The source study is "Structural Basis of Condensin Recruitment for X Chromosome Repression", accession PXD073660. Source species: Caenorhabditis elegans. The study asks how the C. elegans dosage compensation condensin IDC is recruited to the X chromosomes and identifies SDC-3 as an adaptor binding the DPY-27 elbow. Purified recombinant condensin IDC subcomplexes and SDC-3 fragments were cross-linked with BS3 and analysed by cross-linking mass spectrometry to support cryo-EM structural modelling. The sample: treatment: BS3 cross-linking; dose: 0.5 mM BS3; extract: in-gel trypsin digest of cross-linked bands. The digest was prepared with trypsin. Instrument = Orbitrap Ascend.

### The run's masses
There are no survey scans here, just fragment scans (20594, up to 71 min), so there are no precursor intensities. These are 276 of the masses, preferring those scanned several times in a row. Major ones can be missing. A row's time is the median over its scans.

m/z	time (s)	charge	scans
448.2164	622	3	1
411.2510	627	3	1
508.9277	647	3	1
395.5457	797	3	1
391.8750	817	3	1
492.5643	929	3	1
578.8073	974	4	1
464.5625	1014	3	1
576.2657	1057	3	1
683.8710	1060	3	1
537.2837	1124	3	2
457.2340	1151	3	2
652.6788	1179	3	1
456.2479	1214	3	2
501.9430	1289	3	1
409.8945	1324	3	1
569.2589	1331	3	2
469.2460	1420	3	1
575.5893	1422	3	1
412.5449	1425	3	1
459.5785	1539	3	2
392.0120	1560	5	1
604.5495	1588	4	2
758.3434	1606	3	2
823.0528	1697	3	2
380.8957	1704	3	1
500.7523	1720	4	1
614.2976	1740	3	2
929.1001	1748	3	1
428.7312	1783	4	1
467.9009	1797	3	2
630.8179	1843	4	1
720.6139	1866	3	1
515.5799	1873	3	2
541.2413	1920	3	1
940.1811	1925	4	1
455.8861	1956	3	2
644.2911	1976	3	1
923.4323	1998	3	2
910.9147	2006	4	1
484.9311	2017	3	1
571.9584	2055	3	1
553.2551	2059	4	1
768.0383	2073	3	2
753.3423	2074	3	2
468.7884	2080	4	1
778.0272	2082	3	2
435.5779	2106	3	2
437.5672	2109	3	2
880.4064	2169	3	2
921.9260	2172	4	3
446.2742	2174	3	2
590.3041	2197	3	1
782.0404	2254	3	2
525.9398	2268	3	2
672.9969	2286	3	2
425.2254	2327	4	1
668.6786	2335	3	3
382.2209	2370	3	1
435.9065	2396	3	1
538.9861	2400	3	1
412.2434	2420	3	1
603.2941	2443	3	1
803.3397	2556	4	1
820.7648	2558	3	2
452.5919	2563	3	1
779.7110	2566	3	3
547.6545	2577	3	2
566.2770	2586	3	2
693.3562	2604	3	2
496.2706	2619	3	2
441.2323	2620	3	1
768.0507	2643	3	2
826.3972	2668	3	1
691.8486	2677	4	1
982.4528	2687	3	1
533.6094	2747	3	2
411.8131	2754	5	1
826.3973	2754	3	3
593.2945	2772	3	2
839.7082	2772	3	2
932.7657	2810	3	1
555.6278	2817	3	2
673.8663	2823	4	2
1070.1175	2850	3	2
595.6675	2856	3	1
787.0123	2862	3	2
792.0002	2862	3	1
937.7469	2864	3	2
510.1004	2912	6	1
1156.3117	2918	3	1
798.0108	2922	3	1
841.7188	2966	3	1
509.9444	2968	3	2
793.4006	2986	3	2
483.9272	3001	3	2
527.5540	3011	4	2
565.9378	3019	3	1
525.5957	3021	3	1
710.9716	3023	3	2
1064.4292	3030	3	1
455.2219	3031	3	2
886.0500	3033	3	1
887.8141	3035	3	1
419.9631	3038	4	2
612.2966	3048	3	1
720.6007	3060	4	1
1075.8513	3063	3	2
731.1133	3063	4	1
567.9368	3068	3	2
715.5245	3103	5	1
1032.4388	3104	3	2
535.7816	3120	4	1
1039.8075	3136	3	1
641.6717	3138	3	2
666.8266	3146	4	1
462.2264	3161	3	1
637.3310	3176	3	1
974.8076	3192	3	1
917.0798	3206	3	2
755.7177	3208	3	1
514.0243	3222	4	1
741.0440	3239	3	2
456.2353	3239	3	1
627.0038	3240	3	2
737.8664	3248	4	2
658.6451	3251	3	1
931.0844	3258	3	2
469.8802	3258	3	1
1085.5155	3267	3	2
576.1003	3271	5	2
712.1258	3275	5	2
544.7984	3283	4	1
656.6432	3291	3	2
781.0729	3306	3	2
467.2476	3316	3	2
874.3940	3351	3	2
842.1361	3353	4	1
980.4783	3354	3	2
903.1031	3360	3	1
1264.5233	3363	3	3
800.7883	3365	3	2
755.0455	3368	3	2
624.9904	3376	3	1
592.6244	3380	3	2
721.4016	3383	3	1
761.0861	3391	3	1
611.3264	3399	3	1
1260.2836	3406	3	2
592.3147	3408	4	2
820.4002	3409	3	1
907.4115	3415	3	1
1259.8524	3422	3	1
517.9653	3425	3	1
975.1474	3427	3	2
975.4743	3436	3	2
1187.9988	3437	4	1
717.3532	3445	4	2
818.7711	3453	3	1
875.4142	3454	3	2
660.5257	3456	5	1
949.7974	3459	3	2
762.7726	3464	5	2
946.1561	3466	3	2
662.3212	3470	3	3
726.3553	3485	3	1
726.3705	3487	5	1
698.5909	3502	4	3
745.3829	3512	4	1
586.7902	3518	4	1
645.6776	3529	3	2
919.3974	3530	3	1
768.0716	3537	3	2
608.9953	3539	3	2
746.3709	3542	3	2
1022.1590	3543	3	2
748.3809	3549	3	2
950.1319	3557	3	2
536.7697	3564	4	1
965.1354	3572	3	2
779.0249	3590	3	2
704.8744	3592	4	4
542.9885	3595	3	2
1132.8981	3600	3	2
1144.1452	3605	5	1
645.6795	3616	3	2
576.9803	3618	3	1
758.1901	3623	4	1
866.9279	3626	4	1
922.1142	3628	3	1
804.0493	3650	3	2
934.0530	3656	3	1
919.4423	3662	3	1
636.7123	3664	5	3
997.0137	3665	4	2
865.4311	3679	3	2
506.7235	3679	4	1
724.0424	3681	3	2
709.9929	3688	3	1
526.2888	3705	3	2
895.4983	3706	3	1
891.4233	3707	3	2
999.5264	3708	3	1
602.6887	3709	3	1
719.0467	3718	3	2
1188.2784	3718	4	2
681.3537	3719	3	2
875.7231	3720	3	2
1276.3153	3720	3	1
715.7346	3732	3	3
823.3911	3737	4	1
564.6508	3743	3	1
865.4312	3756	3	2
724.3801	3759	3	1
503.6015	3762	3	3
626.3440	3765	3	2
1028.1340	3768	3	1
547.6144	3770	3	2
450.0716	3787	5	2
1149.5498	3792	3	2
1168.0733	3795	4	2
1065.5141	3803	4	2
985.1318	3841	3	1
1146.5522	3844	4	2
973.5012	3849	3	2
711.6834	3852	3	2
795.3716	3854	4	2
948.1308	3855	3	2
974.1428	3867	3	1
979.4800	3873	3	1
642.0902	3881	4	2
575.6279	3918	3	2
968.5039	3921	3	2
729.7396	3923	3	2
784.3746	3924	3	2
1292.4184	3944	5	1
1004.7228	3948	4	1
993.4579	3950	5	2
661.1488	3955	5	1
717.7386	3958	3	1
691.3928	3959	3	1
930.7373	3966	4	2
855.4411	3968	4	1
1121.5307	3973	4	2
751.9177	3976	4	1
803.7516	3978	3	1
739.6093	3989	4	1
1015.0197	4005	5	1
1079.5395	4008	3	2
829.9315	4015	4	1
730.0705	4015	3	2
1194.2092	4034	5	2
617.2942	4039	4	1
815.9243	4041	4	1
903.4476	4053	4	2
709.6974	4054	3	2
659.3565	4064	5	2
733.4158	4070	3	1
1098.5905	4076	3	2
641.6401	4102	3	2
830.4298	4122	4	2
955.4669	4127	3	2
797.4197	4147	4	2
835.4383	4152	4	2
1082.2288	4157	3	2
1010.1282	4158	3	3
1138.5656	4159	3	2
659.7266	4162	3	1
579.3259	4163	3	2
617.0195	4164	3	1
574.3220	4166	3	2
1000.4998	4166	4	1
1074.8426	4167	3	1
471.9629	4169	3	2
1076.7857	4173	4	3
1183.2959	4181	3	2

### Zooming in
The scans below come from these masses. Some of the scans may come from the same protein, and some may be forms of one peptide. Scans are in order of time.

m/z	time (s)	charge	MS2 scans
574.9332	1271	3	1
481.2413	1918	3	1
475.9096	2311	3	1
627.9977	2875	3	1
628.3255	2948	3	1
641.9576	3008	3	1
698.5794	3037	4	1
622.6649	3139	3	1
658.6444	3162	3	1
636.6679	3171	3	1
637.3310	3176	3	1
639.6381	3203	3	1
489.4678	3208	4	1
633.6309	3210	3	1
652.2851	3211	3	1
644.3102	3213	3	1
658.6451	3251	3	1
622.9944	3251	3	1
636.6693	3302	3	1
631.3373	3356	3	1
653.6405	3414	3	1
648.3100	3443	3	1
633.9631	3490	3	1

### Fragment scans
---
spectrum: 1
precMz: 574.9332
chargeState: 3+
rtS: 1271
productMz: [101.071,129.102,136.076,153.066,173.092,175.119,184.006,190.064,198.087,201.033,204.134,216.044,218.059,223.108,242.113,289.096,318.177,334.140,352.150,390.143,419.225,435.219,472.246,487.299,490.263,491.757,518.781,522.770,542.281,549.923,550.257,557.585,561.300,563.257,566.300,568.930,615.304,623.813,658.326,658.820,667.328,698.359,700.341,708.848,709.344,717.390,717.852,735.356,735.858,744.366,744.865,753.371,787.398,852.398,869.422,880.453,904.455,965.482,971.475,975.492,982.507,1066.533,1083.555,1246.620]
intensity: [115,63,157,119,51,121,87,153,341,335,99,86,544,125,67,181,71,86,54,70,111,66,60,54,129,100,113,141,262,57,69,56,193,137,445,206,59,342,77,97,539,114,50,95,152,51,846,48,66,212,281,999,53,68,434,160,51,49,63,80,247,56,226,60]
Putative IDs:
- GC(cam)ATSYTLNGHAATNGK: high
Protein: Mitotic chromosome and X-chromosome-associated protein mix-1 (mix-1, Q09591)
Peak assignments: 129.102 y_1-H2O+ | 136.076 imm. Y | 173.092 internal AT | 190.064 a_2+ | 204.134 y_2+ | 218.059 b_2+ | 289.096 b_3+ | 318.177 y_3+ | 334.140 internal TSY-H2O | 352.150 internal TSY | 390.143 b_4+ | 419.225 y_4+ | 435.219 y_9++ | 490.263 y_5+ | 491.757 y_10++ | 542.281 y_11++ | 561.300 y_6+ | 568.930 precursor-H2O+++ | 615.304 y_12-NH3++ | 623.813 y_12++ | 658.326 y_13-H2O++ | 658.820 y_13-NH3++ | 667.328 y_13++ | 698.359 y_7+ | 708.848 y_14-H2O++ | 709.344 y_14-NH3++ | 717.852 y_14++ | 744.366 y_15-H2O++ | 744.865 y_15-NH3++ | 753.371 y_15++ | 852.398 y_9-NH3+ | 869.422 y_9+ | 965.482 y_10-NH3+ | 982.507 y_10+ | 1066.533 y_11-NH3+ | 1083.555 y_11+ | 1246.620 y_12+

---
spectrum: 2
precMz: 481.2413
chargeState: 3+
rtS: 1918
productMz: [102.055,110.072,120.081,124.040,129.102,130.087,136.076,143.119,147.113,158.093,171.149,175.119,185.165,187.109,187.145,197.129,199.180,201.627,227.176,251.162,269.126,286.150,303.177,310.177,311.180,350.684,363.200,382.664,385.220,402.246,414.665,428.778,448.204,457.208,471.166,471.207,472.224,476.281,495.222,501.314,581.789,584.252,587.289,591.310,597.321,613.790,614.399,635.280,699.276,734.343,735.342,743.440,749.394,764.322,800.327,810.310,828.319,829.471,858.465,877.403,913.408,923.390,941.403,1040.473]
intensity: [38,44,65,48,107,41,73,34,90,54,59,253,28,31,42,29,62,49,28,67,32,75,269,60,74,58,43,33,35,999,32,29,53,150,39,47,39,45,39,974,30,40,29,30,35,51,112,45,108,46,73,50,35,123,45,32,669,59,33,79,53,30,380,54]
Putative IDs:
- GM(ox)EHLDEIVVQR: fairly high
- GMEH(ox)LDEIVVQR: very low
Positional isomers that this scan does not fully resolve.
Protein: Mitotic chromosome and X-chromosome-associated protein mix-1 (mix-1, Q09591)
Peak assignments under the best match: 102.055 imm. E | 110.072 imm. H | 158.093 y_1-NH3+ | 175.119 y_1+ | 201.627 y_3++ | 251.162 y_4++ | 286.150 y_2-NH3+ | 303.177 y_2+ | 385.220 y_3-NH3+ | 402.246 y_3+ | 414.665 b_7++ | 471.166 b_4+ | 471.207 b_8++ | 495.222 internal EHLD | 501.314 y_4+ | 584.252 b_5+ | 614.399 y_5+ | 635.280 b_6-CH4SO+ | 699.276 b_6+ | 743.440 y_6+ | 764.322 b_7-CH4SO+ | 800.327 a_7+ | 810.310 b_7-H2O+ | 828.319 b_7+ | 858.465 y_7+ | 877.403 b_8-CH4SO+ | 913.408 a_8+ | 923.390 b_8-H2O+ | 941.403 b_8+ | 1040.473 b_9+

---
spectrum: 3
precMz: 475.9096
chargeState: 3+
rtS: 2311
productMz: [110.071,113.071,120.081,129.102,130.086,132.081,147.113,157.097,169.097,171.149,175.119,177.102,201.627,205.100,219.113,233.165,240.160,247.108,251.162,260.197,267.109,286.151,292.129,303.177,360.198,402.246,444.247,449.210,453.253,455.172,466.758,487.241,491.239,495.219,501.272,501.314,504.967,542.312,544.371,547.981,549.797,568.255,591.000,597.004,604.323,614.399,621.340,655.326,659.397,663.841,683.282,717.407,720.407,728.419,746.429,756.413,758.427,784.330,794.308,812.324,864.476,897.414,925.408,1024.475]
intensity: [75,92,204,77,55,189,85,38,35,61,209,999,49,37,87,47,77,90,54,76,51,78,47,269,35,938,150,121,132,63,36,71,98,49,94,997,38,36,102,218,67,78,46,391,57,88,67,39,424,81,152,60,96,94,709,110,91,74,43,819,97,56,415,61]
Compared with scan 2, this peptide measures about 16.00 Da lighter. The peaks in common include that scan's y_1+, y_2+, y_3+, y_3++, y_4+, y_4++ and y_5+. Shifted by that mass: that scan's b_4+ to 455.172, b_5+ to 568.255, b_6+ to 683.282, b_7+ to 812.324, b_8+ to 925.408.
Putative IDs:
- GMEHLDEIVVQR: high
Protein: Mitotic chromosome and X-chromosome-associated protein mix-1 (mix-1, Q09591)
Peak assignments: 110.071 imm. H | 175.119 y_1+ | 201.627 y_3++ | 251.162 y_4++ | 267.109 internal EH | 286.151 y_2-NH3+ | 303.177 y_2+ | 402.246 y_3+ | 455.172 b_4+ | 495.219 internal EHLD | 501.314 y_4+ | 568.255 b_5+ | 614.399 y_5+ | 683.282 b_6+ | 784.330 a_7+ | 794.308 b_7-H2O+ | 812.324 b_7+ | 897.414 a_8+ | 925.408 b_8+ | 1024.475 b_9+

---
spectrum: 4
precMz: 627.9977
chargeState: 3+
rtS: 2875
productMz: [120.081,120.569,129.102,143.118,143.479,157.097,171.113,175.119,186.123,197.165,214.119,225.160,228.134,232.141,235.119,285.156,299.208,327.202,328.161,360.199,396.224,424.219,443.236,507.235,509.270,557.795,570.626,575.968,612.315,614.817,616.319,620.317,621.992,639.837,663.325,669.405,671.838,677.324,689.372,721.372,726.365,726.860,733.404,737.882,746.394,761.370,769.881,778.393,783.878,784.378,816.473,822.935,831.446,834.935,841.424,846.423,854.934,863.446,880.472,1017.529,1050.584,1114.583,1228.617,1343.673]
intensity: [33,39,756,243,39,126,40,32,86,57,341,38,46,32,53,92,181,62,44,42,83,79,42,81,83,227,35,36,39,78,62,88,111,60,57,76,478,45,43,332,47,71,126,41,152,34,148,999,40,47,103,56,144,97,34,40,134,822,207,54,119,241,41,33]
Putative IDs:
- GVGLNVNNPHFLIM(ox)QGR: high
Protein: Mitotic chromosome and X-chromosome-associated protein mix-1 (mix-1, Q09591)
Peak assignments: 120.081 imm. F | 129.102 a_2+ | 143.118 internal GL-CO | 157.097 b_2+ | 171.113 internal GL | 175.119 y_1+ | 186.123 a_3+ | 214.119 b_3+ | 228.134 internal LN | 232.141 y_2+ | 235.119 internal PH | 285.156 internal GLN | 299.208 a_4+ | 327.202 b_4+ | 328.161 internal NVN | 360.199 y_3+ | 424.219 b_5-NH3+ | 443.236 y_4-CH4SO+ | 507.235 y_4+ | 509.270 y_8++ | 557.795 y_9++ | 575.968 y_15+++ | 614.817 y_10++ | 620.317 y_5+ | 621.992 precursor-H2O+++ | 639.837 y_11-CH4SO++ | 663.325 y_11-NH3++ | 669.405 y_6-CH4SO+ | 671.838 y_11++ | 689.372 y_12-CH4SO++ | 721.372 y_12++ | 733.404 y_6+ | 746.394 y_13-CH4SO++ | 769.881 y_13-NH3++ | 778.393 y_13++ | 816.473 y_7-CH4SO+ | 831.446 y_15-CH4SO++ | 834.935 y_14++ | 854.934 y_15-NH3++ | 863.446 y_15++ | 880.472 y_7+ | 1017.529 y_8+ | 1050.584 y_9-CH4SO+ | 1114.583 y_9+ | 1228.617 y_10+

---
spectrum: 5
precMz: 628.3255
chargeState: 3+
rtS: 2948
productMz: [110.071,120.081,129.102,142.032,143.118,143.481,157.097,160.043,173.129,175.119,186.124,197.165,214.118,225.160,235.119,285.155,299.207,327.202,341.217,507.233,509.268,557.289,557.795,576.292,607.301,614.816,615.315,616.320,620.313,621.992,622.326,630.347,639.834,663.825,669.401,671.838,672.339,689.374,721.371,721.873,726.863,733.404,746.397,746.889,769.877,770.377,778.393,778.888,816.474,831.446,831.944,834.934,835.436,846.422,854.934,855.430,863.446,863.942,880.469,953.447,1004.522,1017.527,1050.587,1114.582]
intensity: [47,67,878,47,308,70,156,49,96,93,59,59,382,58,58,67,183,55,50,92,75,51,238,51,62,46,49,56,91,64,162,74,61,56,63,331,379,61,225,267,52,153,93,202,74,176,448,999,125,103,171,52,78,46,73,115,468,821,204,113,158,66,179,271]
Compared with scan 4, the neutral mass is about 0.98 Da heavier. The peaks in common include that scan's y_7+, y_8+, y_8++, y_9+, y_9++, y_10++, y_11++ and y_12++. Moved by the same mass, divided by the ion's charge: that scan's y_13++ to 778.888, y_15++ to 863.942, y_15+++ to 576.292.
Putative IDs:
- GVGLN(deam)VNNPHFLIM(ox)QGR: medium
- GVGLNVNNPHFLIM(ox)QGR picked at isotope +1: very low
- GVGLNVN(deam)NPHFLIM(ox)QGR: very low
Protein: Mitotic chromosome and X-chromosome-associated protein mix-1 (mix-1, Q09591)
Peak assignments under the best match: 110.071 imm. H | 120.081 imm. F | 129.102 a_2+ | 157.097 b_2+ | 175.119 y_1+ | 186.124 a_3+ | 214.118 b_3+ | 235.119 internal PH | 299.207 a_4+ | 327.202 b_4+ | 507.233 y_4+ | 509.268 y_8++ | 557.289 y_14+++ | 557.795 y_9++ | 576.292 y_15+++ | 614.816 y_10++ | 615.315 y_10++ isotope | 620.313 y_5+ | 622.326 precursor-H2O+++ | 639.834 y_11-CH4SO++ | 669.401 y_6-CH4SO+ | 671.838 y_11++ | 672.339 y_11++ isotope | 689.374 y_12-CH4SO++ | 721.371 y_12++ | 721.873 y_12++ isotope | 733.404 y_6+ | 746.889 y_13-CH4SO++ | 770.377 y_13-NH3++ | 778.888 y_13++ | 816.474 y_7-CH4SO+ | 831.944 y_15-CH4SO++ | 854.934 b_16++ | 855.430 y_15-NH3++ | 863.446 y_7-NH3+ | 863.942 y_15++ | 880.469 y_7+ | 1017.527 y_8+ | 1050.587 y_9-CH4SO+ | 1114.582 y_9+

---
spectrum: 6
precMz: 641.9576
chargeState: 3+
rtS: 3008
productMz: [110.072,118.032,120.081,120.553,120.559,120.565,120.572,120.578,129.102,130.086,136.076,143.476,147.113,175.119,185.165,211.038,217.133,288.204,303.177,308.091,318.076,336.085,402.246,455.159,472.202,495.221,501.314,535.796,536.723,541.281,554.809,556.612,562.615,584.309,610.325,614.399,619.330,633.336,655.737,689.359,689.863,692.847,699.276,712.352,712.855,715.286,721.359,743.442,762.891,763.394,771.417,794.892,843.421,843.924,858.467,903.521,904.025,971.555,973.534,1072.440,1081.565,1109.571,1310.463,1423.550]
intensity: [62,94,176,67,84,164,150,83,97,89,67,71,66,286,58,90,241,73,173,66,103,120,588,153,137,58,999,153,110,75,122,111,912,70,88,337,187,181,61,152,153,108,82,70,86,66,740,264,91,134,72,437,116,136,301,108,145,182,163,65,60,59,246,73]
Relative to scan 2, this peptide measures about 482.15 Da heavier. The peaks in common include scan 2's y_1+, y_2+, y_3+, y_4+, y_5+, y_6+ and y_7+. Moved by the same mass, divided by the ion's charge: scan 2's b_7+ to 1310.463 (b_11+ here), b_7++ to 655.737 (b_11++ here), b_8+ to 1423.550 (b_12+ here).
Putative IDs:
- C(triox)SPFGM(ox)EHLDEIVVQR: fairly high
Protein: Mitotic chromosome and X-chromosome-associated protein mix-1 (mix-1, Q09591)
Peak assignments: 110.072 imm. H | 120.081 imm. F | 175.119 y_1+ | 211.038 a_2+ | 303.177 y_2+ | 308.091 a_3+ | 318.076 b_3-H2O+ | 336.085 b_3+ | 402.246 y_3+ | 495.221 internal EHLD | 501.314 y_4+ | 554.809 y_9++ | 562.615 y_14+++ | 610.325 y_10-H2O++ | 614.399 y_5+ | 619.330 y_10++ | 655.737 b_11++ | 689.359 y_12-CH4SO++ | 689.863 y_12-CH4SO++ isotope | 692.847 y_11++ | 712.352 y_12-H2O++ | 712.855 y_12-H2O++ isotope | 715.286 internal PFGM(ox)EH | 721.359 y_12++ | 743.442 y_6+ | 762.891 y_13-CH4SO++ | 763.394 y_13-CH4SO++ isotope | 794.892 y_13++ | 843.421 y_14++ | 843.924 y_14++ isotope | 858.467 y_7+ | 971.555 y_8+ | 1310.463 b_11+ | 1423.550 b_12+

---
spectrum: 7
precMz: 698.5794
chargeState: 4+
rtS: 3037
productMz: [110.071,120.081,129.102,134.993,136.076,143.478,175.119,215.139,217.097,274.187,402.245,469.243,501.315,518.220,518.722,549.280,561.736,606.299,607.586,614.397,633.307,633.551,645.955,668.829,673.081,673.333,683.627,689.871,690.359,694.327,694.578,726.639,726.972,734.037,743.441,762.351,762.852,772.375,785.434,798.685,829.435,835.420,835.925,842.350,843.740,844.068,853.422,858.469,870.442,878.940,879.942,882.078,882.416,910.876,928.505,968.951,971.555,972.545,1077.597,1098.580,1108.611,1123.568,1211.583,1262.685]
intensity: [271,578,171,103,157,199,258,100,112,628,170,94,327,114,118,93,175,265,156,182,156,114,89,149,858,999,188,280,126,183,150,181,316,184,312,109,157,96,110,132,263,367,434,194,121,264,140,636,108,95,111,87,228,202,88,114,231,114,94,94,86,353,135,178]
Putative IDs:
- FDNT(-h2o)DKRC(cam)SPFGM(ox)EHLDEIVVQR: very low
- FDNTDKRC(cam)S(-h2o)PFGM(ox)EHLDEIVVQR: very low
- FD(-h2o)NTDKRC(cam)SPFGM(ox)EHLDEIVVQR: very low
- FDNTD(-h2o)KRC(cam)SPFGM(ox)EHLDEIVVQR: very low
Positional isomers that this scan does not fully resolve.
Protein: Mitotic chromosome and X-chromosome-associated protein mix-1 (mix-1, Q09591), if the peptide is right
Peak assignments under the best match: 110.071 imm. H | 120.081 imm. F | 175.119 y_1+ | 402.245 y_3+ | 501.315 y_4+ | 607.586 b_15+++ | 614.397 y_5+ | 683.627 b_17+++ | 694.327 precursor-NH3++++ | 694.578 precursor-NH3++++ isotope | 726.639 b_18+++ | 726.972 b_18+++ isotope | 743.441 y_6+ | 842.350 b_14++ | 843.740 y_21+++ | 844.068 y_21+++ isotope | 858.469 y_7+ | 882.078 y_22+++ | 882.416 y_22+++ isotope | 910.876 b_15++ | 971.555 y_8+ | 1108.611 y_9+

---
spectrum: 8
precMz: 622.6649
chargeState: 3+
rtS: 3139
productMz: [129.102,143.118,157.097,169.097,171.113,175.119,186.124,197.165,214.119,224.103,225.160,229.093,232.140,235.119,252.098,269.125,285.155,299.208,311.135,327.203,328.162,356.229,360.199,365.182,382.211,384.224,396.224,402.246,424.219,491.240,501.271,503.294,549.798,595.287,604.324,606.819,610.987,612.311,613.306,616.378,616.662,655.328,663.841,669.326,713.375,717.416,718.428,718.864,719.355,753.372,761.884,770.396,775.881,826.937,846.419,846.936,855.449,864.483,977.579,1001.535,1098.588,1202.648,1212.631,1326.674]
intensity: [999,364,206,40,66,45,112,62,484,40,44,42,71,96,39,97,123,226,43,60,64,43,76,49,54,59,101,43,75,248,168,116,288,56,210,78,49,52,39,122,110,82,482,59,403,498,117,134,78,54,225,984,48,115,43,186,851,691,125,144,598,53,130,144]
Relative to scan 4, this peptide measures about 16.00 Da lighter. The peaks in common include that scan's b_2+, b_3+, b_4+, y_1+, y_2+ and y_3+. Moved by the same mass, divided by the ion's charge: scan 4's y_4+ to 491.240, y_5+ to 604.324, y_7+ to 864.483, y_8+ to 1001.535, y_8++ to 501.271.
Putative IDs:
- GVGLNVNNPHFLIMQGR: high
Protein: Mitotic chromosome and X-chromosome-associated protein mix-1 (mix-1, Q09591)
Peak assignments: 129.102 a_2+ | 143.118 internal GL-CO | 157.097 b_2+ | 171.113 internal GL | 175.119 y_1+ | 186.124 a_3+ | 214.119 b_3+ | 229.093 internal NN | 232.140 y_2+ | 235.119 internal PH | 285.155 internal GLN | 299.208 a_4+ | 327.203 b_4+ | 328.162 internal NVN | 360.199 y_3+ | 384.224 internal VGLN | 424.219 b_5-NH3+ | 491.240 y_4+ | 501.271 y_8++ | 549.798 y_9++ | 604.324 y_5+ | 606.819 y_10++ | 616.662 precursor-H2O+++ | 655.328 y_11-NH3++ | 663.841 y_11++ | 713.375 y_12++ | 761.884 y_13-NH3++ | 770.396 y_13++ | 826.937 y_14++ | 846.936 y_15-NH3++ | 855.449 y_15++ | 864.483 y_7+ | 1001.535 y_8+ | 1098.588 y_9+ | 1212.631 y_10+ | 1326.674 y_11+

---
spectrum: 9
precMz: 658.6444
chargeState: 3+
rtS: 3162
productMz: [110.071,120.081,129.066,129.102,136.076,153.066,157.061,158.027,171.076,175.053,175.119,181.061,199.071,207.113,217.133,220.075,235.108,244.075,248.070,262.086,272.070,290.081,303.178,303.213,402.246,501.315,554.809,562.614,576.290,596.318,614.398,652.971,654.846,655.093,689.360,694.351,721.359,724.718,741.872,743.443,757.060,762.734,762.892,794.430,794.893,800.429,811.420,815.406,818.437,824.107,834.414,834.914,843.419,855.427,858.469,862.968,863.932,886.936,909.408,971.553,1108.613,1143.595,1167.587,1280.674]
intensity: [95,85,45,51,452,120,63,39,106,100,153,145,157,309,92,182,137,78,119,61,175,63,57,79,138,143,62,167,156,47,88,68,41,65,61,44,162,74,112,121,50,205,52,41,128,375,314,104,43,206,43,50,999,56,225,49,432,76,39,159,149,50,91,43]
Against scan 3, the neutral mass is about 548.20 Da heavier. Shared peaks include that scan's y_1+, y_2+, y_3+, y_4+ and y_5+.
Putative IDs:
- C(cam)SPFGME(cam)HLDEIVVQR: low
- C(cam)SPFGM(cam)EHLDEIVVQR: very low
Positional isomers that this scan does not fully resolve.
Protein: Mitotic chromosome and X-chromosome-associated protein mix-1 (mix-1, Q09591), if the peptide is right
Peak assignments under the best match: 110.071 imm. H | 120.081 imm. F | 175.119 y_1+ | 220.075 a_2+ | 248.070 b_2+ | 303.178 y_2+ | 402.246 y_3+ | 501.315 y_4+ | 554.809 y_9++ | 576.290 y_14+++ | 614.398 y_5+ | 652.971 precursor-NH3+++ | 741.872 y_12++ | 743.443 y_6+ | 815.406 y_13++ | 855.427 y_14-NH3++ | 858.469 y_7+ | 863.932 y_14++ | 971.553 y_8+ | 1108.613 y_9+

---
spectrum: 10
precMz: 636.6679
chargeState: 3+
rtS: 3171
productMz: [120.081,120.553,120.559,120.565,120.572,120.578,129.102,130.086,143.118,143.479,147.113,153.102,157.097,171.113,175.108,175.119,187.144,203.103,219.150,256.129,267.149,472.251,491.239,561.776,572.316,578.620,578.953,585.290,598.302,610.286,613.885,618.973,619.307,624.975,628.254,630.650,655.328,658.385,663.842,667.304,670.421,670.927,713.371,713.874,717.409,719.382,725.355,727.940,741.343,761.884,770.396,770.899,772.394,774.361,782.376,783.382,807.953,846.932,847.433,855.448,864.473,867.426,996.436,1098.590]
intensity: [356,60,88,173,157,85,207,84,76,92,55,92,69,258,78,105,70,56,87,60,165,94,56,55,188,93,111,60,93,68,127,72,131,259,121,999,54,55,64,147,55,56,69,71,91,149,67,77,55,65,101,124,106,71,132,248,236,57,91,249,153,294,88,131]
Against scan 8, the neutral mass is about 42.01 Da heavier. Recurring here: scan 8's y_1+, y_4+, y_7+, y_9+, y_11++, y_12++, y_13++ and y_15++. Shifted by that mass: scan 8's b_3+ to 256.129.
Putative IDs:
- (ac)-GVGLNVNNPHFLIMQGR: medium
Protein: Mitotic chromosome and X-chromosome-associated protein mix-1 (mix-1, Q09591), if the peptide is right
Peak assignments: 120.081 imm. F | 171.113 a_2+ | 175.119 y_1+ | 256.129 b_3+ | 491.239 y_4+ | 598.302 y_10-NH3++ | 655.328 y_11-NH3++ | 663.842 y_11++ | 713.371 y_12++ | 713.874 y_12++ isotope | 717.409 y_6+ | 761.884 y_13-NH3++ | 770.396 y_13++ | 770.899 y_13++ isotope | 846.932 y_15-NH3++ | 847.433 y_15-NH3++ isotope | 855.448 y_15++ | 864.473 y_7+ | 1098.590 y_9+

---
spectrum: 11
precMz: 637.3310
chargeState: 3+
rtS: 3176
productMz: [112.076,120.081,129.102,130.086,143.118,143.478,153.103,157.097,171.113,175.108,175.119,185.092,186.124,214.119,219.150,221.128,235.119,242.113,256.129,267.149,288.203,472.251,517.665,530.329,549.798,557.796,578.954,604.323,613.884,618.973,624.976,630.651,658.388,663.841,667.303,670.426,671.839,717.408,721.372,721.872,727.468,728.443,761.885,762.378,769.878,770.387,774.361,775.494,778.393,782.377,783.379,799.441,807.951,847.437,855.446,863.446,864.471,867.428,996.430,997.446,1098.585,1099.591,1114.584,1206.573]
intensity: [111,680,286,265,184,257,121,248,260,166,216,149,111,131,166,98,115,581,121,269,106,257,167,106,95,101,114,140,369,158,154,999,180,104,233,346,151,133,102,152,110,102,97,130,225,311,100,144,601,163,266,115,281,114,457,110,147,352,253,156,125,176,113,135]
Putative IDs:
- (fo)-GVGLNVNNPH(ox)FLIMQGR: very low
- (fo)-GVGLNVNNP(ox)HFLIMQGR: very low
Positional isomers that this scan does not fully resolve.
Protein: Mitotic chromosome and X-chromosome-associated protein mix-1 (mix-1, Q09591), if the peptide is right
Peak assignments under the best match: 120.081 imm. F | 157.097 a_2+ | 175.119 y_1+ | 185.092 b_2+ | 214.119 a_3+ | 242.113 b_3+ | 557.796 y_9++ | 604.323 y_5+ | 671.839 y_11++ | 717.408 y_6+ | 721.372 y_12++ | 721.872 y_12++ isotope | 769.878 y_13-NH3++ | 778.393 y_13++ | 863.446 y_15++ | 864.471 y_7+ | 1114.584 y_9+

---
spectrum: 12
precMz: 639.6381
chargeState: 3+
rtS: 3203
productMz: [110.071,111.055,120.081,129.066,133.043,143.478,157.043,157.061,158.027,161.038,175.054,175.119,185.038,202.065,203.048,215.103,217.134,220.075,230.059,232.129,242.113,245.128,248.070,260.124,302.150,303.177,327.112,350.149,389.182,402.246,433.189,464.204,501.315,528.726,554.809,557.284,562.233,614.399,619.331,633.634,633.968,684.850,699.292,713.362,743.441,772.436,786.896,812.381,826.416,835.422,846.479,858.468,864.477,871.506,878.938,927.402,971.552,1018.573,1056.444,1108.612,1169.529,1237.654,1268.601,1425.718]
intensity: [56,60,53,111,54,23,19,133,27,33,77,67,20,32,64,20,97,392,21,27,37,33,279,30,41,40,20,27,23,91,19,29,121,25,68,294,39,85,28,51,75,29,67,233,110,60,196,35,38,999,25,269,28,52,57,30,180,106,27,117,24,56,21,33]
Against scan 3, the neutral mass is about 491.19 Da heavier. The peaks in common include scan 3's y_1+, y_2+, y_3+, y_4+ and y_5+.
Putative IDs:
- C(cam)SPFGMEHLDEIVVQR: high
Protein: Mitotic chromosome and X-chromosome-associated protein mix-1 (mix-1, Q09591)
Peak assignments: 110.071 imm. H | 120.081 imm. F | 133.043 a_1+ | 175.119 y_1+ | 217.134 internal PF-CO | 220.075 a_2+ | 230.059 b_2-H2O+ | 245.128 internal PF | 248.070 b_2+ | 302.150 internal PFG | 303.177 y_2+ | 327.112 b_3-H2O+ | 389.182 internal SPFG | 402.246 y_3+ | 433.189 internal PFGM | 501.315 y_4+ | 554.809 y_9++ | 557.284 y_14+++ | 562.233 internal PFGME | 614.399 y_5+ | 619.331 y_10++ | 633.634 precursor-H2O+++ | 633.968 precursor-NH3+++ | 684.850 y_11++ | 699.292 internal PFGMEH | 713.362 y_12++ | 743.441 y_6+ | 786.896 y_13++ | 826.416 y_14-H2O++ | 835.422 y_14++ | 858.468 y_7+ | 878.938 y_15++ | 971.552 y_8+ | 1108.612 y_9+ | 1237.654 y_10+ | 1425.718 y_12+

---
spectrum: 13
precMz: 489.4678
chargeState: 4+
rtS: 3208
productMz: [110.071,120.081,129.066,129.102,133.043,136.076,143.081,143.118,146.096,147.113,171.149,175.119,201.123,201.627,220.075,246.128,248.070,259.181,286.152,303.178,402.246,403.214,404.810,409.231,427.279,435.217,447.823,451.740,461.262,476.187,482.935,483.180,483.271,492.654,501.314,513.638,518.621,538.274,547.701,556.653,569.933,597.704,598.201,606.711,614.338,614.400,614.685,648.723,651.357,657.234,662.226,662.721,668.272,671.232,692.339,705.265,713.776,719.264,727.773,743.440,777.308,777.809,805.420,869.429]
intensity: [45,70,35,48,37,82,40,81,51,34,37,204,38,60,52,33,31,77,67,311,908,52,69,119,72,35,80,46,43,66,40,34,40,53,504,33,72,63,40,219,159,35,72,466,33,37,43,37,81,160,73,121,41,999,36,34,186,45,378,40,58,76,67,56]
Against scan 12, this peptide measures about 37.95 Da heavier. Shared peaks include that scan's b_2+, y_1+, y_2+, y_3+, y_4+, y_5+ and y_6+. Shifted by that mass, divided by the ion's charge: that scan's y_14+++ to 569.933.
Putative IDs:
- C(cam)SPFGMEHLDEIVVQR plus a calcium ion in place of two protons (+37.947 Da), site not determined: fairly high
Protein: Mitotic chromosome and X-chromosome-associated protein mix-1 (mix-1, Q09591)
Peak assignments: 110.071 imm. H | 120.081 imm. F | 133.043 a_1+ | 175.119 y_1+ | 201.627 y_3++ | 220.075 a_2+ | 248.070 b_2+ | 286.152 y_2-NH3+ | 303.178 y_2+ | 402.246 y_3+ | 492.654 b_8++ | 501.314 y_4+ | 569.933 y_14+++ | 597.704 b_10-H2O++ | 606.711 b_10++ | 614.400 y_5+ | 662.226 b_11-H2O++ | 671.232 b_11++ | 727.773 b_12++ | 743.440 y_6+ | 777.308 b_13++ | 777.809 b_13++ isotope

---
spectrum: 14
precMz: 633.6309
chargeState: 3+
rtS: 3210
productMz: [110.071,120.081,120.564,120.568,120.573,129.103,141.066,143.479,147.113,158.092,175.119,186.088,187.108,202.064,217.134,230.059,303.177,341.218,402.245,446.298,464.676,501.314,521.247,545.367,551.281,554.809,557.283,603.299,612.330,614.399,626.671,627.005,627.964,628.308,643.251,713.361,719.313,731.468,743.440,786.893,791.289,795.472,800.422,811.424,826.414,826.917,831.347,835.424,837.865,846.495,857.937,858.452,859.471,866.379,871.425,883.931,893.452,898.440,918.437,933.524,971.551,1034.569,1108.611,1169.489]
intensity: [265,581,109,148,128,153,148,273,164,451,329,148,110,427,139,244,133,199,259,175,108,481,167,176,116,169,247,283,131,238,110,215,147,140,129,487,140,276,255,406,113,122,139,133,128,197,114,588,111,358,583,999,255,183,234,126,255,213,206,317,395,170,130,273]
Against scan 12, this peptide measures about 18.02 Da lighter. Shared peaks include scan 12's y_6+, y_8+, y_9+, y_9++, y_12++, y_13++, y_14++ and y_14+++.
Putative IDs:
- C(cam)S(-h2o)PFGMEHLDEIVVQR: fairly high
Protein: Mitotic chromosome and X-chromosome-associated protein mix-1 (mix-1, Q09591)
Peak assignments: 110.071 imm. H | 120.081 imm. F | 158.092 y_1-NH3+ | 175.119 y_1+ | 202.064 a_2+ | 230.059 b_2+ | 303.177 y_2+ | 402.245 y_3+ | 464.676 b_8++ | 501.314 y_4+ | 554.809 y_9++ | 557.283 y_14+++ | 614.399 y_5+ | 627.964 precursor-NH3+++ | 643.251 b_11++ | 713.361 y_12++ | 743.440 y_6+ | 786.893 y_13++ | 791.289 b_7+ | 826.414 y_14-H2O++ | 826.917 y_14-H2O++ isotope | 835.424 y_14++ | 971.551 y_8+ | 1108.611 y_9+

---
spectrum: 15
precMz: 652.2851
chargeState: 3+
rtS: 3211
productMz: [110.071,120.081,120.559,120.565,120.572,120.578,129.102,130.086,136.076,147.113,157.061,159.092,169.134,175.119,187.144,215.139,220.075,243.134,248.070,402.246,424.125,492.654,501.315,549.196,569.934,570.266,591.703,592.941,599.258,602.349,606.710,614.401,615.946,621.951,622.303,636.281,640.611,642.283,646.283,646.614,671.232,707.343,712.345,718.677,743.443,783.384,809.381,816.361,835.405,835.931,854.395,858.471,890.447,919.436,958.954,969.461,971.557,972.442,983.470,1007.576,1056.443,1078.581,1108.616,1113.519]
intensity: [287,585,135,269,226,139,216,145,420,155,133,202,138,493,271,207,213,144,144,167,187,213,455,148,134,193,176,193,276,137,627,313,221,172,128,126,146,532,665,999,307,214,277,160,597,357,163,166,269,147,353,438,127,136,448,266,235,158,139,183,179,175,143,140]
The same neutral mass as scan 13, at another charge and at about the same time. The peaks in common include scan 13's b_10++, b_11++, y_1+, y_3+, y_4+, y_5+, y_6+ and y_14+++.
Putative IDs:
- C(cam)SPFGMEHLDEIVVQR with a calcium ion in place of two protons (+37.947 Da) (unlocalised): fairly high
Protein: Mitotic chromosome and X-chromosome-associated protein mix-1 (mix-1, Q09591)
Peak assignments: 110.071 imm. H | 120.081 imm. F | 175.119 y_1+ | 215.139 internal EI-CO | 220.075 a_2+ | 243.134 internal EI | 248.070 b_2+ | 402.246 y_3+ | 492.654 b_8++ | 501.315 y_4+ | 549.196 b_9++ | 569.934 y_14+++ | 570.266 y_14+++ isotope | 606.710 b_10++ | 614.401 y_5+ | 646.283 precursor-H2O+++ | 646.614 precursor-NH3+++ | 671.232 b_11++ | 743.443 y_6+ | 854.395 y_14++ | 858.471 y_7+ | 971.557 y_8+ | 1108.616 y_9+

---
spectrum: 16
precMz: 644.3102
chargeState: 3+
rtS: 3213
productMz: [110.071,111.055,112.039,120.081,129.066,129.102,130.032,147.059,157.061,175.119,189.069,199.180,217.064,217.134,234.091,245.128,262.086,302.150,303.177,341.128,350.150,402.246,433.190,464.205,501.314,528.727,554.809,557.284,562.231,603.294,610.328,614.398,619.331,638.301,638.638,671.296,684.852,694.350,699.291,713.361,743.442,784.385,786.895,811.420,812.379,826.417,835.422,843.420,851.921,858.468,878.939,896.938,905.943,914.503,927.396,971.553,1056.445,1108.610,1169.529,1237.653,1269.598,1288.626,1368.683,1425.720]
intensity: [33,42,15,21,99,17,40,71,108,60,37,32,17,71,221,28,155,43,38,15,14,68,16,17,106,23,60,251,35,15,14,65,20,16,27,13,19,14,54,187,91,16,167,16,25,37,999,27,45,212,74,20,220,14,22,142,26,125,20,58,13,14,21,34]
Compared with scan 12, this peptide measures about 14.02 Da heavier. Shared peaks include scan 12's y_10++, y_11++, y_12+, y_12++, y_13++, y_14++, y_14+++ and y_15++. Shifted by that mass: that scan's b_2+ to 262.086.
Putative IDs:
- C(pam)SPFGMEHLDEIVVQR: fairly high
Protein: Mitotic chromosome and X-chromosome-associated protein mix-1 (mix-1, Q09591)
Peak assignments: 110.071 imm. H | 120.081 imm. F | 147.059 a_1+ | 175.119 y_1+ | 189.069 internal GM | 217.134 internal PF-CO | 234.091 a_2+ | 245.128 internal PF | 262.086 b_2+ | 302.150 internal PFG | 303.177 y_2+ | 341.128 b_3-H2O+ | 402.246 y_3+ | 433.190 internal PFGM | 501.314 y_4+ | 554.809 y_9++ | 557.284 y_14+++ | 562.231 internal PFGME | 610.328 y_10-H2O++ | 614.398 y_5+ | 619.331 y_10++ | 638.301 precursor-H2O+++ | 638.638 precursor-NH3+++ | 684.852 y_11++ | 699.291 internal PFGMEH | 713.361 y_12++ | 743.442 y_6+ | 786.895 y_13++ | 826.417 y_14-H2O++ | 835.422 y_14++ | 858.468 y_7+ | 878.939 y_15++ | 971.553 y_8+ | 1108.610 y_9+ | 1237.653 y_10+ | 1368.683 y_11+ | 1425.720 y_12+

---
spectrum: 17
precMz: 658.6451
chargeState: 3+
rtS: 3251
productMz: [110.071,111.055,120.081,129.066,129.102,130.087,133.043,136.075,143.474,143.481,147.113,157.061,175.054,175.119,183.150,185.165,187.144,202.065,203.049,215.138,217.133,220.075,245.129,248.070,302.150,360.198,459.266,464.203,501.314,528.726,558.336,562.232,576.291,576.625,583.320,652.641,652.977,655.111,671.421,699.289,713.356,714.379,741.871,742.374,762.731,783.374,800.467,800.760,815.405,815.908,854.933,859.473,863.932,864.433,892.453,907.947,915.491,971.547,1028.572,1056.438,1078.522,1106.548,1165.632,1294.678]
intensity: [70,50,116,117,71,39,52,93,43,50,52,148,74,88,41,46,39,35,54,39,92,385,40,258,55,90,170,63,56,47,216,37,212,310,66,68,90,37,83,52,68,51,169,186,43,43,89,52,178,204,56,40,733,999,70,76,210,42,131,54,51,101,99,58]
Putative IDs: unassigned

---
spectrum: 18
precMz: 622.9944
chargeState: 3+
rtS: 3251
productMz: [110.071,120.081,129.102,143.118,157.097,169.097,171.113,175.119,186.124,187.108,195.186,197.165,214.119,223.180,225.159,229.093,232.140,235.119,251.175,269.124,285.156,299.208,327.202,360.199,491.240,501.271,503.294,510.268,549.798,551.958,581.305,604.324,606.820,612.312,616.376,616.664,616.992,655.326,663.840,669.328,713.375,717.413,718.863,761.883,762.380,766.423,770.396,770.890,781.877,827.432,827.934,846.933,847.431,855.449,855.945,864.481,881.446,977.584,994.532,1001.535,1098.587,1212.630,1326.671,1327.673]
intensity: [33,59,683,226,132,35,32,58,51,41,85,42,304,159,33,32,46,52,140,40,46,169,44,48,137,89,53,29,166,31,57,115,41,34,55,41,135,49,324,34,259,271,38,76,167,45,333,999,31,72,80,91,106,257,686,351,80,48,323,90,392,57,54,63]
Against scan 8, the neutral mass is about 0.99 Da heavier. The peaks in common include that scan's y_8++, y_9+, y_9++, y_10+, y_10++, y_11+, y_11++ and y_12++. Shifted by that mass, divided by the ion's charge: scan 8's y_13++ to 770.890, y_14++ to 827.432, y_15++ to 855.945.
Putative IDs:
- GVGLN(deam)VNNPHFLIMQGR: high
Protein: Mitotic chromosome and X-chromosome-associated protein mix-1 (mix-1, Q09591)
Peak assignments: 110.071 imm. H | 120.081 imm. F | 129.102 a_2+ | 143.118 internal GL-CO | 157.097 b_2+ | 171.113 internal GL | 175.119 y_1+ | 186.124 a_3+ | 214.119 b_3+ | 229.093 internal NN | 232.140 y_2+ | 235.119 internal PH | 299.208 a_4+ | 327.202 b_4+ | 360.199 y_3+ | 491.240 y_4+ | 501.271 y_8++ | 549.798 y_9++ | 551.958 y_14+++ | 604.324 y_5+ | 606.820 y_10++ | 616.992 precursor-H2O+++ | 655.326 y_11-NH3++ | 663.840 y_11++ | 713.375 y_12++ | 717.413 y_6+ | 762.380 y_13-NH3++ | 770.890 y_13++ | 827.432 y_14++ | 827.934 y_14++ isotope | 846.933 b_16++ | 847.431 y_15-NH3++ | 855.945 y_15++ | 864.481 y_7+ | 1001.535 y_8+ | 1098.587 y_9+ | 1212.630 y_10+ | 1326.671 y_11+ | 1327.673 y_11+ isotope

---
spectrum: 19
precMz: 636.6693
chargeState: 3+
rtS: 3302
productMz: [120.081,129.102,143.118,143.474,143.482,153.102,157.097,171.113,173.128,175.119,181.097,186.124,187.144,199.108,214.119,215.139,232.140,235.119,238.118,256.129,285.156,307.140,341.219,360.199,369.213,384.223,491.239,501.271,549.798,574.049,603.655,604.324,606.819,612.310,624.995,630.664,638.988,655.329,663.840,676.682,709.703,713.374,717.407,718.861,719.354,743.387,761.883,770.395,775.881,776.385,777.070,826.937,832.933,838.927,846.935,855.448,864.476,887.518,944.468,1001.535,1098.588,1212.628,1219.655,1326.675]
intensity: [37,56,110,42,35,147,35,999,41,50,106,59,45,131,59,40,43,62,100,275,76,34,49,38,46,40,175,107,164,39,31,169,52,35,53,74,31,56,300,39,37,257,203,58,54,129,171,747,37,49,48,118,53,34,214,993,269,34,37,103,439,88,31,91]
Against scan 8, this peptide measures about 42.01 Da heavier. The peaks in common include scan 8's y_10+, y_10++, y_11+, y_11++, y_12++, y_13++, y_14++ and y_15++. Shifted by that mass: scan 8's b_2+ to 199.108, b_3+ to 256.129, b_4+ to 369.213.
Putative IDs:
- (ac)-GVGLNVNNPHFLIMQGR: medium
Protein: Mitotic chromosome and X-chromosome-associated protein mix-1 (mix-1, Q09591), if the peptide is right
Peak assignments: 120.081 imm. F | 129.102 internal VG-CO | 157.097 internal VG | 171.113 a_2+ | 175.119 y_1+ | 181.097 b_2-H2O+ | 186.124 internal NV-CO | 199.108 b_2+ | 214.119 internal NV | 232.140 y_2+ | 235.119 internal PH | 238.118 b_3-H2O+ | 256.129 b_3+ | 285.156 internal GLN | 341.219 a_4+ | 360.199 y_3+ | 369.213 b_4+ | 384.223 internal VGLN | 491.239 y_4+ | 501.271 y_8++ | 549.798 y_9++ | 603.655 y_16+++ | 604.324 y_5+ | 606.819 y_10++ | 630.664 precursor-H2O+++ | 655.329 y_11-NH3++ | 663.840 y_11++ | 713.374 y_12++ | 717.407 y_6+ | 761.883 y_13-NH3++ | 770.395 y_13++ | 826.937 y_14++ | 838.927 b_15++ | 846.935 y_15-NH3++ | 855.448 y_15++ | 864.476 y_7+ | 1001.535 y_8+ | 1098.588 y_9+ | 1212.628 y_10+ | 1326.675 y_11+

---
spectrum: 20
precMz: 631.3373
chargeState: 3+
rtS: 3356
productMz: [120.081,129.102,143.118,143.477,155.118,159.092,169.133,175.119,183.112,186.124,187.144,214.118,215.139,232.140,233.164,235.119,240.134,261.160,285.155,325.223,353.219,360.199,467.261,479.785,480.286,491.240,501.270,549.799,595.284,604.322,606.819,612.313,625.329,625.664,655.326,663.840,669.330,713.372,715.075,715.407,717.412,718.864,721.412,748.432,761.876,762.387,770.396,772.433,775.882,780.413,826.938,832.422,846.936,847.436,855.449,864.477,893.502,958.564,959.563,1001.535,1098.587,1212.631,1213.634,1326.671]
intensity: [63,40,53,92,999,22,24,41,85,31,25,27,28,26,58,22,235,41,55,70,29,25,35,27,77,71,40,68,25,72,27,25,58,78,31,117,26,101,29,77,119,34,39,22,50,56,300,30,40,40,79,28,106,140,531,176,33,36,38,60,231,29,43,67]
Against scan 8, this peptide measures about 26.02 Da heavier. The peaks in common include that scan's y_10+, y_10++, y_11+, y_11++, y_12++, y_13++, y_14++ and y_15++. Moved by the same mass: scan 8's b_2+ to 183.112, b_3+ to 240.134, b_4+ to 353.219.
Putative IDs:
- (+26)-GVGLNVNNPHFLIMQGR: fairly high
Protein: Mitotic chromosome and X-chromosome-associated protein mix-1 (mix-1, Q09591)
Peak assignments: 120.081 imm. F | 155.118 a_2+ | 175.119 y_1+ | 183.112 b_2+ | 186.124 internal NV-CO | 214.118 internal NV | 232.140 y_2+ | 233.164 internal FL-CO | 235.119 internal PH | 240.134 b_3+ | 261.160 internal FL | 285.155 internal GLN | 325.223 a_4+ | 353.219 b_4+ | 360.199 y_3+ | 467.261 b_5+ | 491.240 y_4+ | 501.270 y_8++ | 549.799 y_9++ | 604.322 y_5+ | 606.819 y_10++ | 625.329 precursor-H2O+++ | 625.664 precursor-NH3+++ | 655.326 y_11-NH3++ | 663.840 y_11++ | 713.372 y_12++ | 717.412 y_6+ | 761.876 y_13-NH3++ | 770.396 y_13++ | 826.938 y_14++ | 846.936 y_15-NH3++ | 847.436 y_15-NH3++ isotope | 855.449 y_15++ | 864.477 y_7+ | 1001.535 y_8+ | 1098.587 y_9+ | 1212.631 y_10+ | 1213.634 y_10+ isotope | 1326.671 y_11+

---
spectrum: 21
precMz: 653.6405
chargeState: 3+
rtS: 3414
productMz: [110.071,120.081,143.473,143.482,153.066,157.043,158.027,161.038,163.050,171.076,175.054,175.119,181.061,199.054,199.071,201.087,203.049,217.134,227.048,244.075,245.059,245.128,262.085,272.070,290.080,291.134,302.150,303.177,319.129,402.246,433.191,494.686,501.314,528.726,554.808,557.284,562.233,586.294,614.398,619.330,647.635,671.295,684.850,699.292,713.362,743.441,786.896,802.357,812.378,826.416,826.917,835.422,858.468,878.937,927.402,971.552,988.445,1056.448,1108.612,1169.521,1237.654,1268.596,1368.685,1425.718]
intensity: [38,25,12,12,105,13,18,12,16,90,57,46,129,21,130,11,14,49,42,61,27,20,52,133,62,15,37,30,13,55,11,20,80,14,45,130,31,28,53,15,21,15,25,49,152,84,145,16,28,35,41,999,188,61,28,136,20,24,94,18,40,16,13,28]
Compared with scan 12, the neutral mass is about 42.01 Da heavier. Shared peaks include scan 12's y_10++, y_11++, y_12+, y_12++, y_13++, y_14++, y_14+++ and y_15++. Shifted by that mass: that scan's b_2+ to 290.080.
Putative IDs:
- (ac)-C(cam)SPFGMEHLDEIVVQR: fairly high
Protein: Mitotic chromosome and X-chromosome-associated protein mix-1 (mix-1, Q09591)
Peak assignments: 110.071 imm. H | 120.081 imm. F | 175.054 a_1+ | 175.119 y_1+ | 203.049 b_1+ | 217.134 internal PF-CO | 245.128 internal PF | 262.085 a_2+ | 272.070 b_2-H2O+ | 290.080 b_2+ | 302.150 internal PFG | 303.177 y_2+ | 402.246 y_3+ | 433.191 internal PFGM | 494.686 b_8++ | 501.314 y_4+ | 554.808 y_9++ | 557.284 y_14+++ | 562.233 internal PFGME | 586.294 y_15+++ | 614.398 y_5+ | 619.330 y_10++ | 647.635 precursor-H2O+++ | 684.850 y_11++ | 699.292 internal PFGMEH | 713.362 y_12++ | 743.441 y_6+ | 786.896 y_13++ | 826.416 y_14-H2O++ | 826.917 y_14-H2O++ isotope | 835.422 y_14++ | 858.468 y_7+ | 878.937 y_15++ | 971.552 y_8+ | 1108.612 y_9+ | 1237.654 y_10+ | 1368.685 y_11+ | 1425.718 y_12+

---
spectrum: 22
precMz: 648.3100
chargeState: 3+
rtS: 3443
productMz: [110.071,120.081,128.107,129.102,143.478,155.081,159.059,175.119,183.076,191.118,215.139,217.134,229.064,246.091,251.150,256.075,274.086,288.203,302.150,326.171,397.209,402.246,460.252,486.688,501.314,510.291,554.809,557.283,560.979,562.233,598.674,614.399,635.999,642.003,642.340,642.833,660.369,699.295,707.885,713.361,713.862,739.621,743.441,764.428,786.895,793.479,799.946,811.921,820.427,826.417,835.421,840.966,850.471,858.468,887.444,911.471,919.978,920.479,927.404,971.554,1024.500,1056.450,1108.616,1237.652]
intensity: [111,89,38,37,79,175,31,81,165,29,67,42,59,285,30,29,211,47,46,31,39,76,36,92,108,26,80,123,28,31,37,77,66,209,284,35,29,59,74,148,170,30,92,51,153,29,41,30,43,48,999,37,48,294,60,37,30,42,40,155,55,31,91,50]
Against scan 12, the neutral mass is about 26.02 Da heavier. Shared peaks include scan 12's y_8+, y_9+, y_9++, y_10+, y_12++, y_13++, y_14++ and y_14+++. Moved by the same mass: that scan's b_2+ to 274.086.
Putative IDs:
- (+26)-C(cam)SPFGMEHLDEIVVQR: fairly high
Protein: Mitotic chromosome and X-chromosome-associated protein mix-1 (mix-1, Q09591)
Peak assignments: 110.071 imm. H | 120.081 imm. F | 159.059 a_1+ | 175.119 y_1+ | 246.091 a_2+ | 251.150 internal HL | 256.075 b_2-H2O+ | 274.086 b_2+ | 302.150 internal PFG | 402.246 y_3+ | 486.688 b_8++ | 501.314 y_4+ | 554.809 y_9++ | 557.283 y_14+++ | 562.233 internal PFGME | 614.399 y_5+ | 699.295 internal PFGMEH | 713.361 y_12++ | 713.862 y_12++ isotope | 743.441 y_6+ | 786.895 y_13++ | 826.417 y_14-H2O++ | 835.421 y_14++ | 858.468 y_7+ | 971.554 y_8+ | 1108.616 y_9+ | 1237.652 y_10+

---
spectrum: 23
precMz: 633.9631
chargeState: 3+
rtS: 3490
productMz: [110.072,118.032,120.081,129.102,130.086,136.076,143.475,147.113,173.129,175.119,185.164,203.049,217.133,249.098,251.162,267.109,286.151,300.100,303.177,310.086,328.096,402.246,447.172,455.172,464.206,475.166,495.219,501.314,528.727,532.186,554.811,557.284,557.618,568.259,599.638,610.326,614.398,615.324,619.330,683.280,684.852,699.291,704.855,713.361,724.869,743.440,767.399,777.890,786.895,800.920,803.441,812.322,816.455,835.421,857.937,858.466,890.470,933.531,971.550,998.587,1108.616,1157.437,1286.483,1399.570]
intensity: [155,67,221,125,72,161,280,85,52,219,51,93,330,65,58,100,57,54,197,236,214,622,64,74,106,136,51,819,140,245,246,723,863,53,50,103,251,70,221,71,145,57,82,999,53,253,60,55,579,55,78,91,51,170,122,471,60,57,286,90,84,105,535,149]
Compared with scan 12, the neutral mass is about 17.02 Da lighter. Shared peaks include that scan's y_9+, y_9++, y_10++, y_11++, y_12++, y_13++, y_14++ and y_14+++.
Putative IDs:
- C(pyrocam)SPFGMEHLDEIVVQR: medium
Protein: Mitotic chromosome and X-chromosome-associated protein mix-1 (mix-1, Q09591), if the peptide is right
Peak assignments: 110.072 imm. H | 120.081 imm. F | 175.119 y_1+ | 203.049 a_2+ | 249.098 internal EH-H2O | 251.162 y_4++ | 267.109 internal EH | 286.151 y_2-NH3+ | 300.100 a_3+ | 303.177 y_2+ | 310.086 b_3-H2O+ | 328.096 b_3+ | 402.246 y_3+ | 447.172 a_4+ | 455.172 internal GMEH | 475.166 b_4+ | 495.219 internal EHLD | 501.314 y_4+ | 532.186 b_5+ | 554.811 y_9++ | 557.284 y_14+++ | 557.618 y_14+++ isotope | 610.326 y_10-H2O++ | 614.398 y_5+ | 619.330 y_10++ | 684.852 y_11++ | 699.291 internal PFGMEH | 704.855 y_12-NH3++ | 713.361 y_12++ | 743.440 y_6+ | 777.890 y_13-H2O++ | 786.895 y_13++ | 835.421 y_14++ | 858.466 y_7+ | 971.550 y_8+ | 1108.616 y_9+ | 1157.437 b_10+ | 1286.483 b_11+ | 1399.570 b_12+

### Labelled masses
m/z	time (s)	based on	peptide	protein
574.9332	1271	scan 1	GC(cam)ATSYTLNGHAATNGK	mix-1
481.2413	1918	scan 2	GM(ox)EHLDEIVVQR (site uncertain)	mix-1
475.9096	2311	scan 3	GMEHLDEIVVQR	mix-1
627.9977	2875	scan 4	GVGLNVNNPHFLIM(ox)QGR	mix-1
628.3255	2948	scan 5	GVGLN(deam)VNNPHFLIM(ox)QGR (modification uncertain)	mix-1
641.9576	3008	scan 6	C(triox)SPFGM(ox)EHLDEIVVQR	mix-1
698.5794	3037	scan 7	FDNT(-h2o)DKRC(cam)SPFGM(ox)EHLDEIVVQR (only a guess)	mix-1, if the peptide is right
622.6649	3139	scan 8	GVGLNVNNPHFLIMQGR	mix-1
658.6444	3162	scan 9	C(cam)SPFGME(cam)HLDEIVVQR (uncertain)	mix-1, if the peptide is right
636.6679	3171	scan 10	(ac)-GVGLNVNNPHFLIMQGR (uncertain)	mix-1, if the peptide is right
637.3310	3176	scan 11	(fo)-GVGLNVNNPH(ox)FLIMQGR (only a guess)	mix-1, if the peptide is right
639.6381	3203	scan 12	C(cam)SPFGMEHLDEIVVQR	mix-1
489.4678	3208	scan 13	C(cam)SPFGMEHLDEIVVQR and a calcium ion in place of two protons (+37.947 Da), position not fixed by the fragments	mix-1
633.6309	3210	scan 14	C(cam)S(-h2o)PFGMEHLDEIVVQR	mix-1
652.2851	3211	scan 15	C(cam)SPFGMEHLDEIVVQR + a calcium ion in place of two protons (+37.947 Da) (site open)	mix-1
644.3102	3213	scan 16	C(pam)SPFGMEHLDEIVVQR	mix-1
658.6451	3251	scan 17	unassigned	-
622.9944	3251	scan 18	GVGLN(deam)VNNPHFLIMQGR	mix-1
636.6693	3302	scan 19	(ac)-GVGLNVNNPHFLIMQGR (uncertain)	mix-1, if the peptide is right
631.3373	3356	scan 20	(+26)-GVGLNVNNPHFLIMQGR	mix-1
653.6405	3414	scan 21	(ac)-C(cam)SPFGMEHLDEIVVQR	mix-1
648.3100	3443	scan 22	(+26)-C(cam)SPFGMEHLDEIVVQR	mix-1
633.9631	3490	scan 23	C(pyrocam)SPFGMEHLDEIVVQR (uncertain)	mix-1, if the peptide is right

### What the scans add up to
- Scans 1, 2, 3, 4, 5, 6, 8, 12, 13, 14, 15, 16, 18, 20, 21 and 22: 4 peptides of Mitotic chromosome and X-chromosome-associated protein mix-1 (mix-1, Q09591). These scans cover residues 86-101, 111-127 and 134-150 of its 1244 residues. Scans 7, 9, 10, 11, 19 and 23 may belong here too.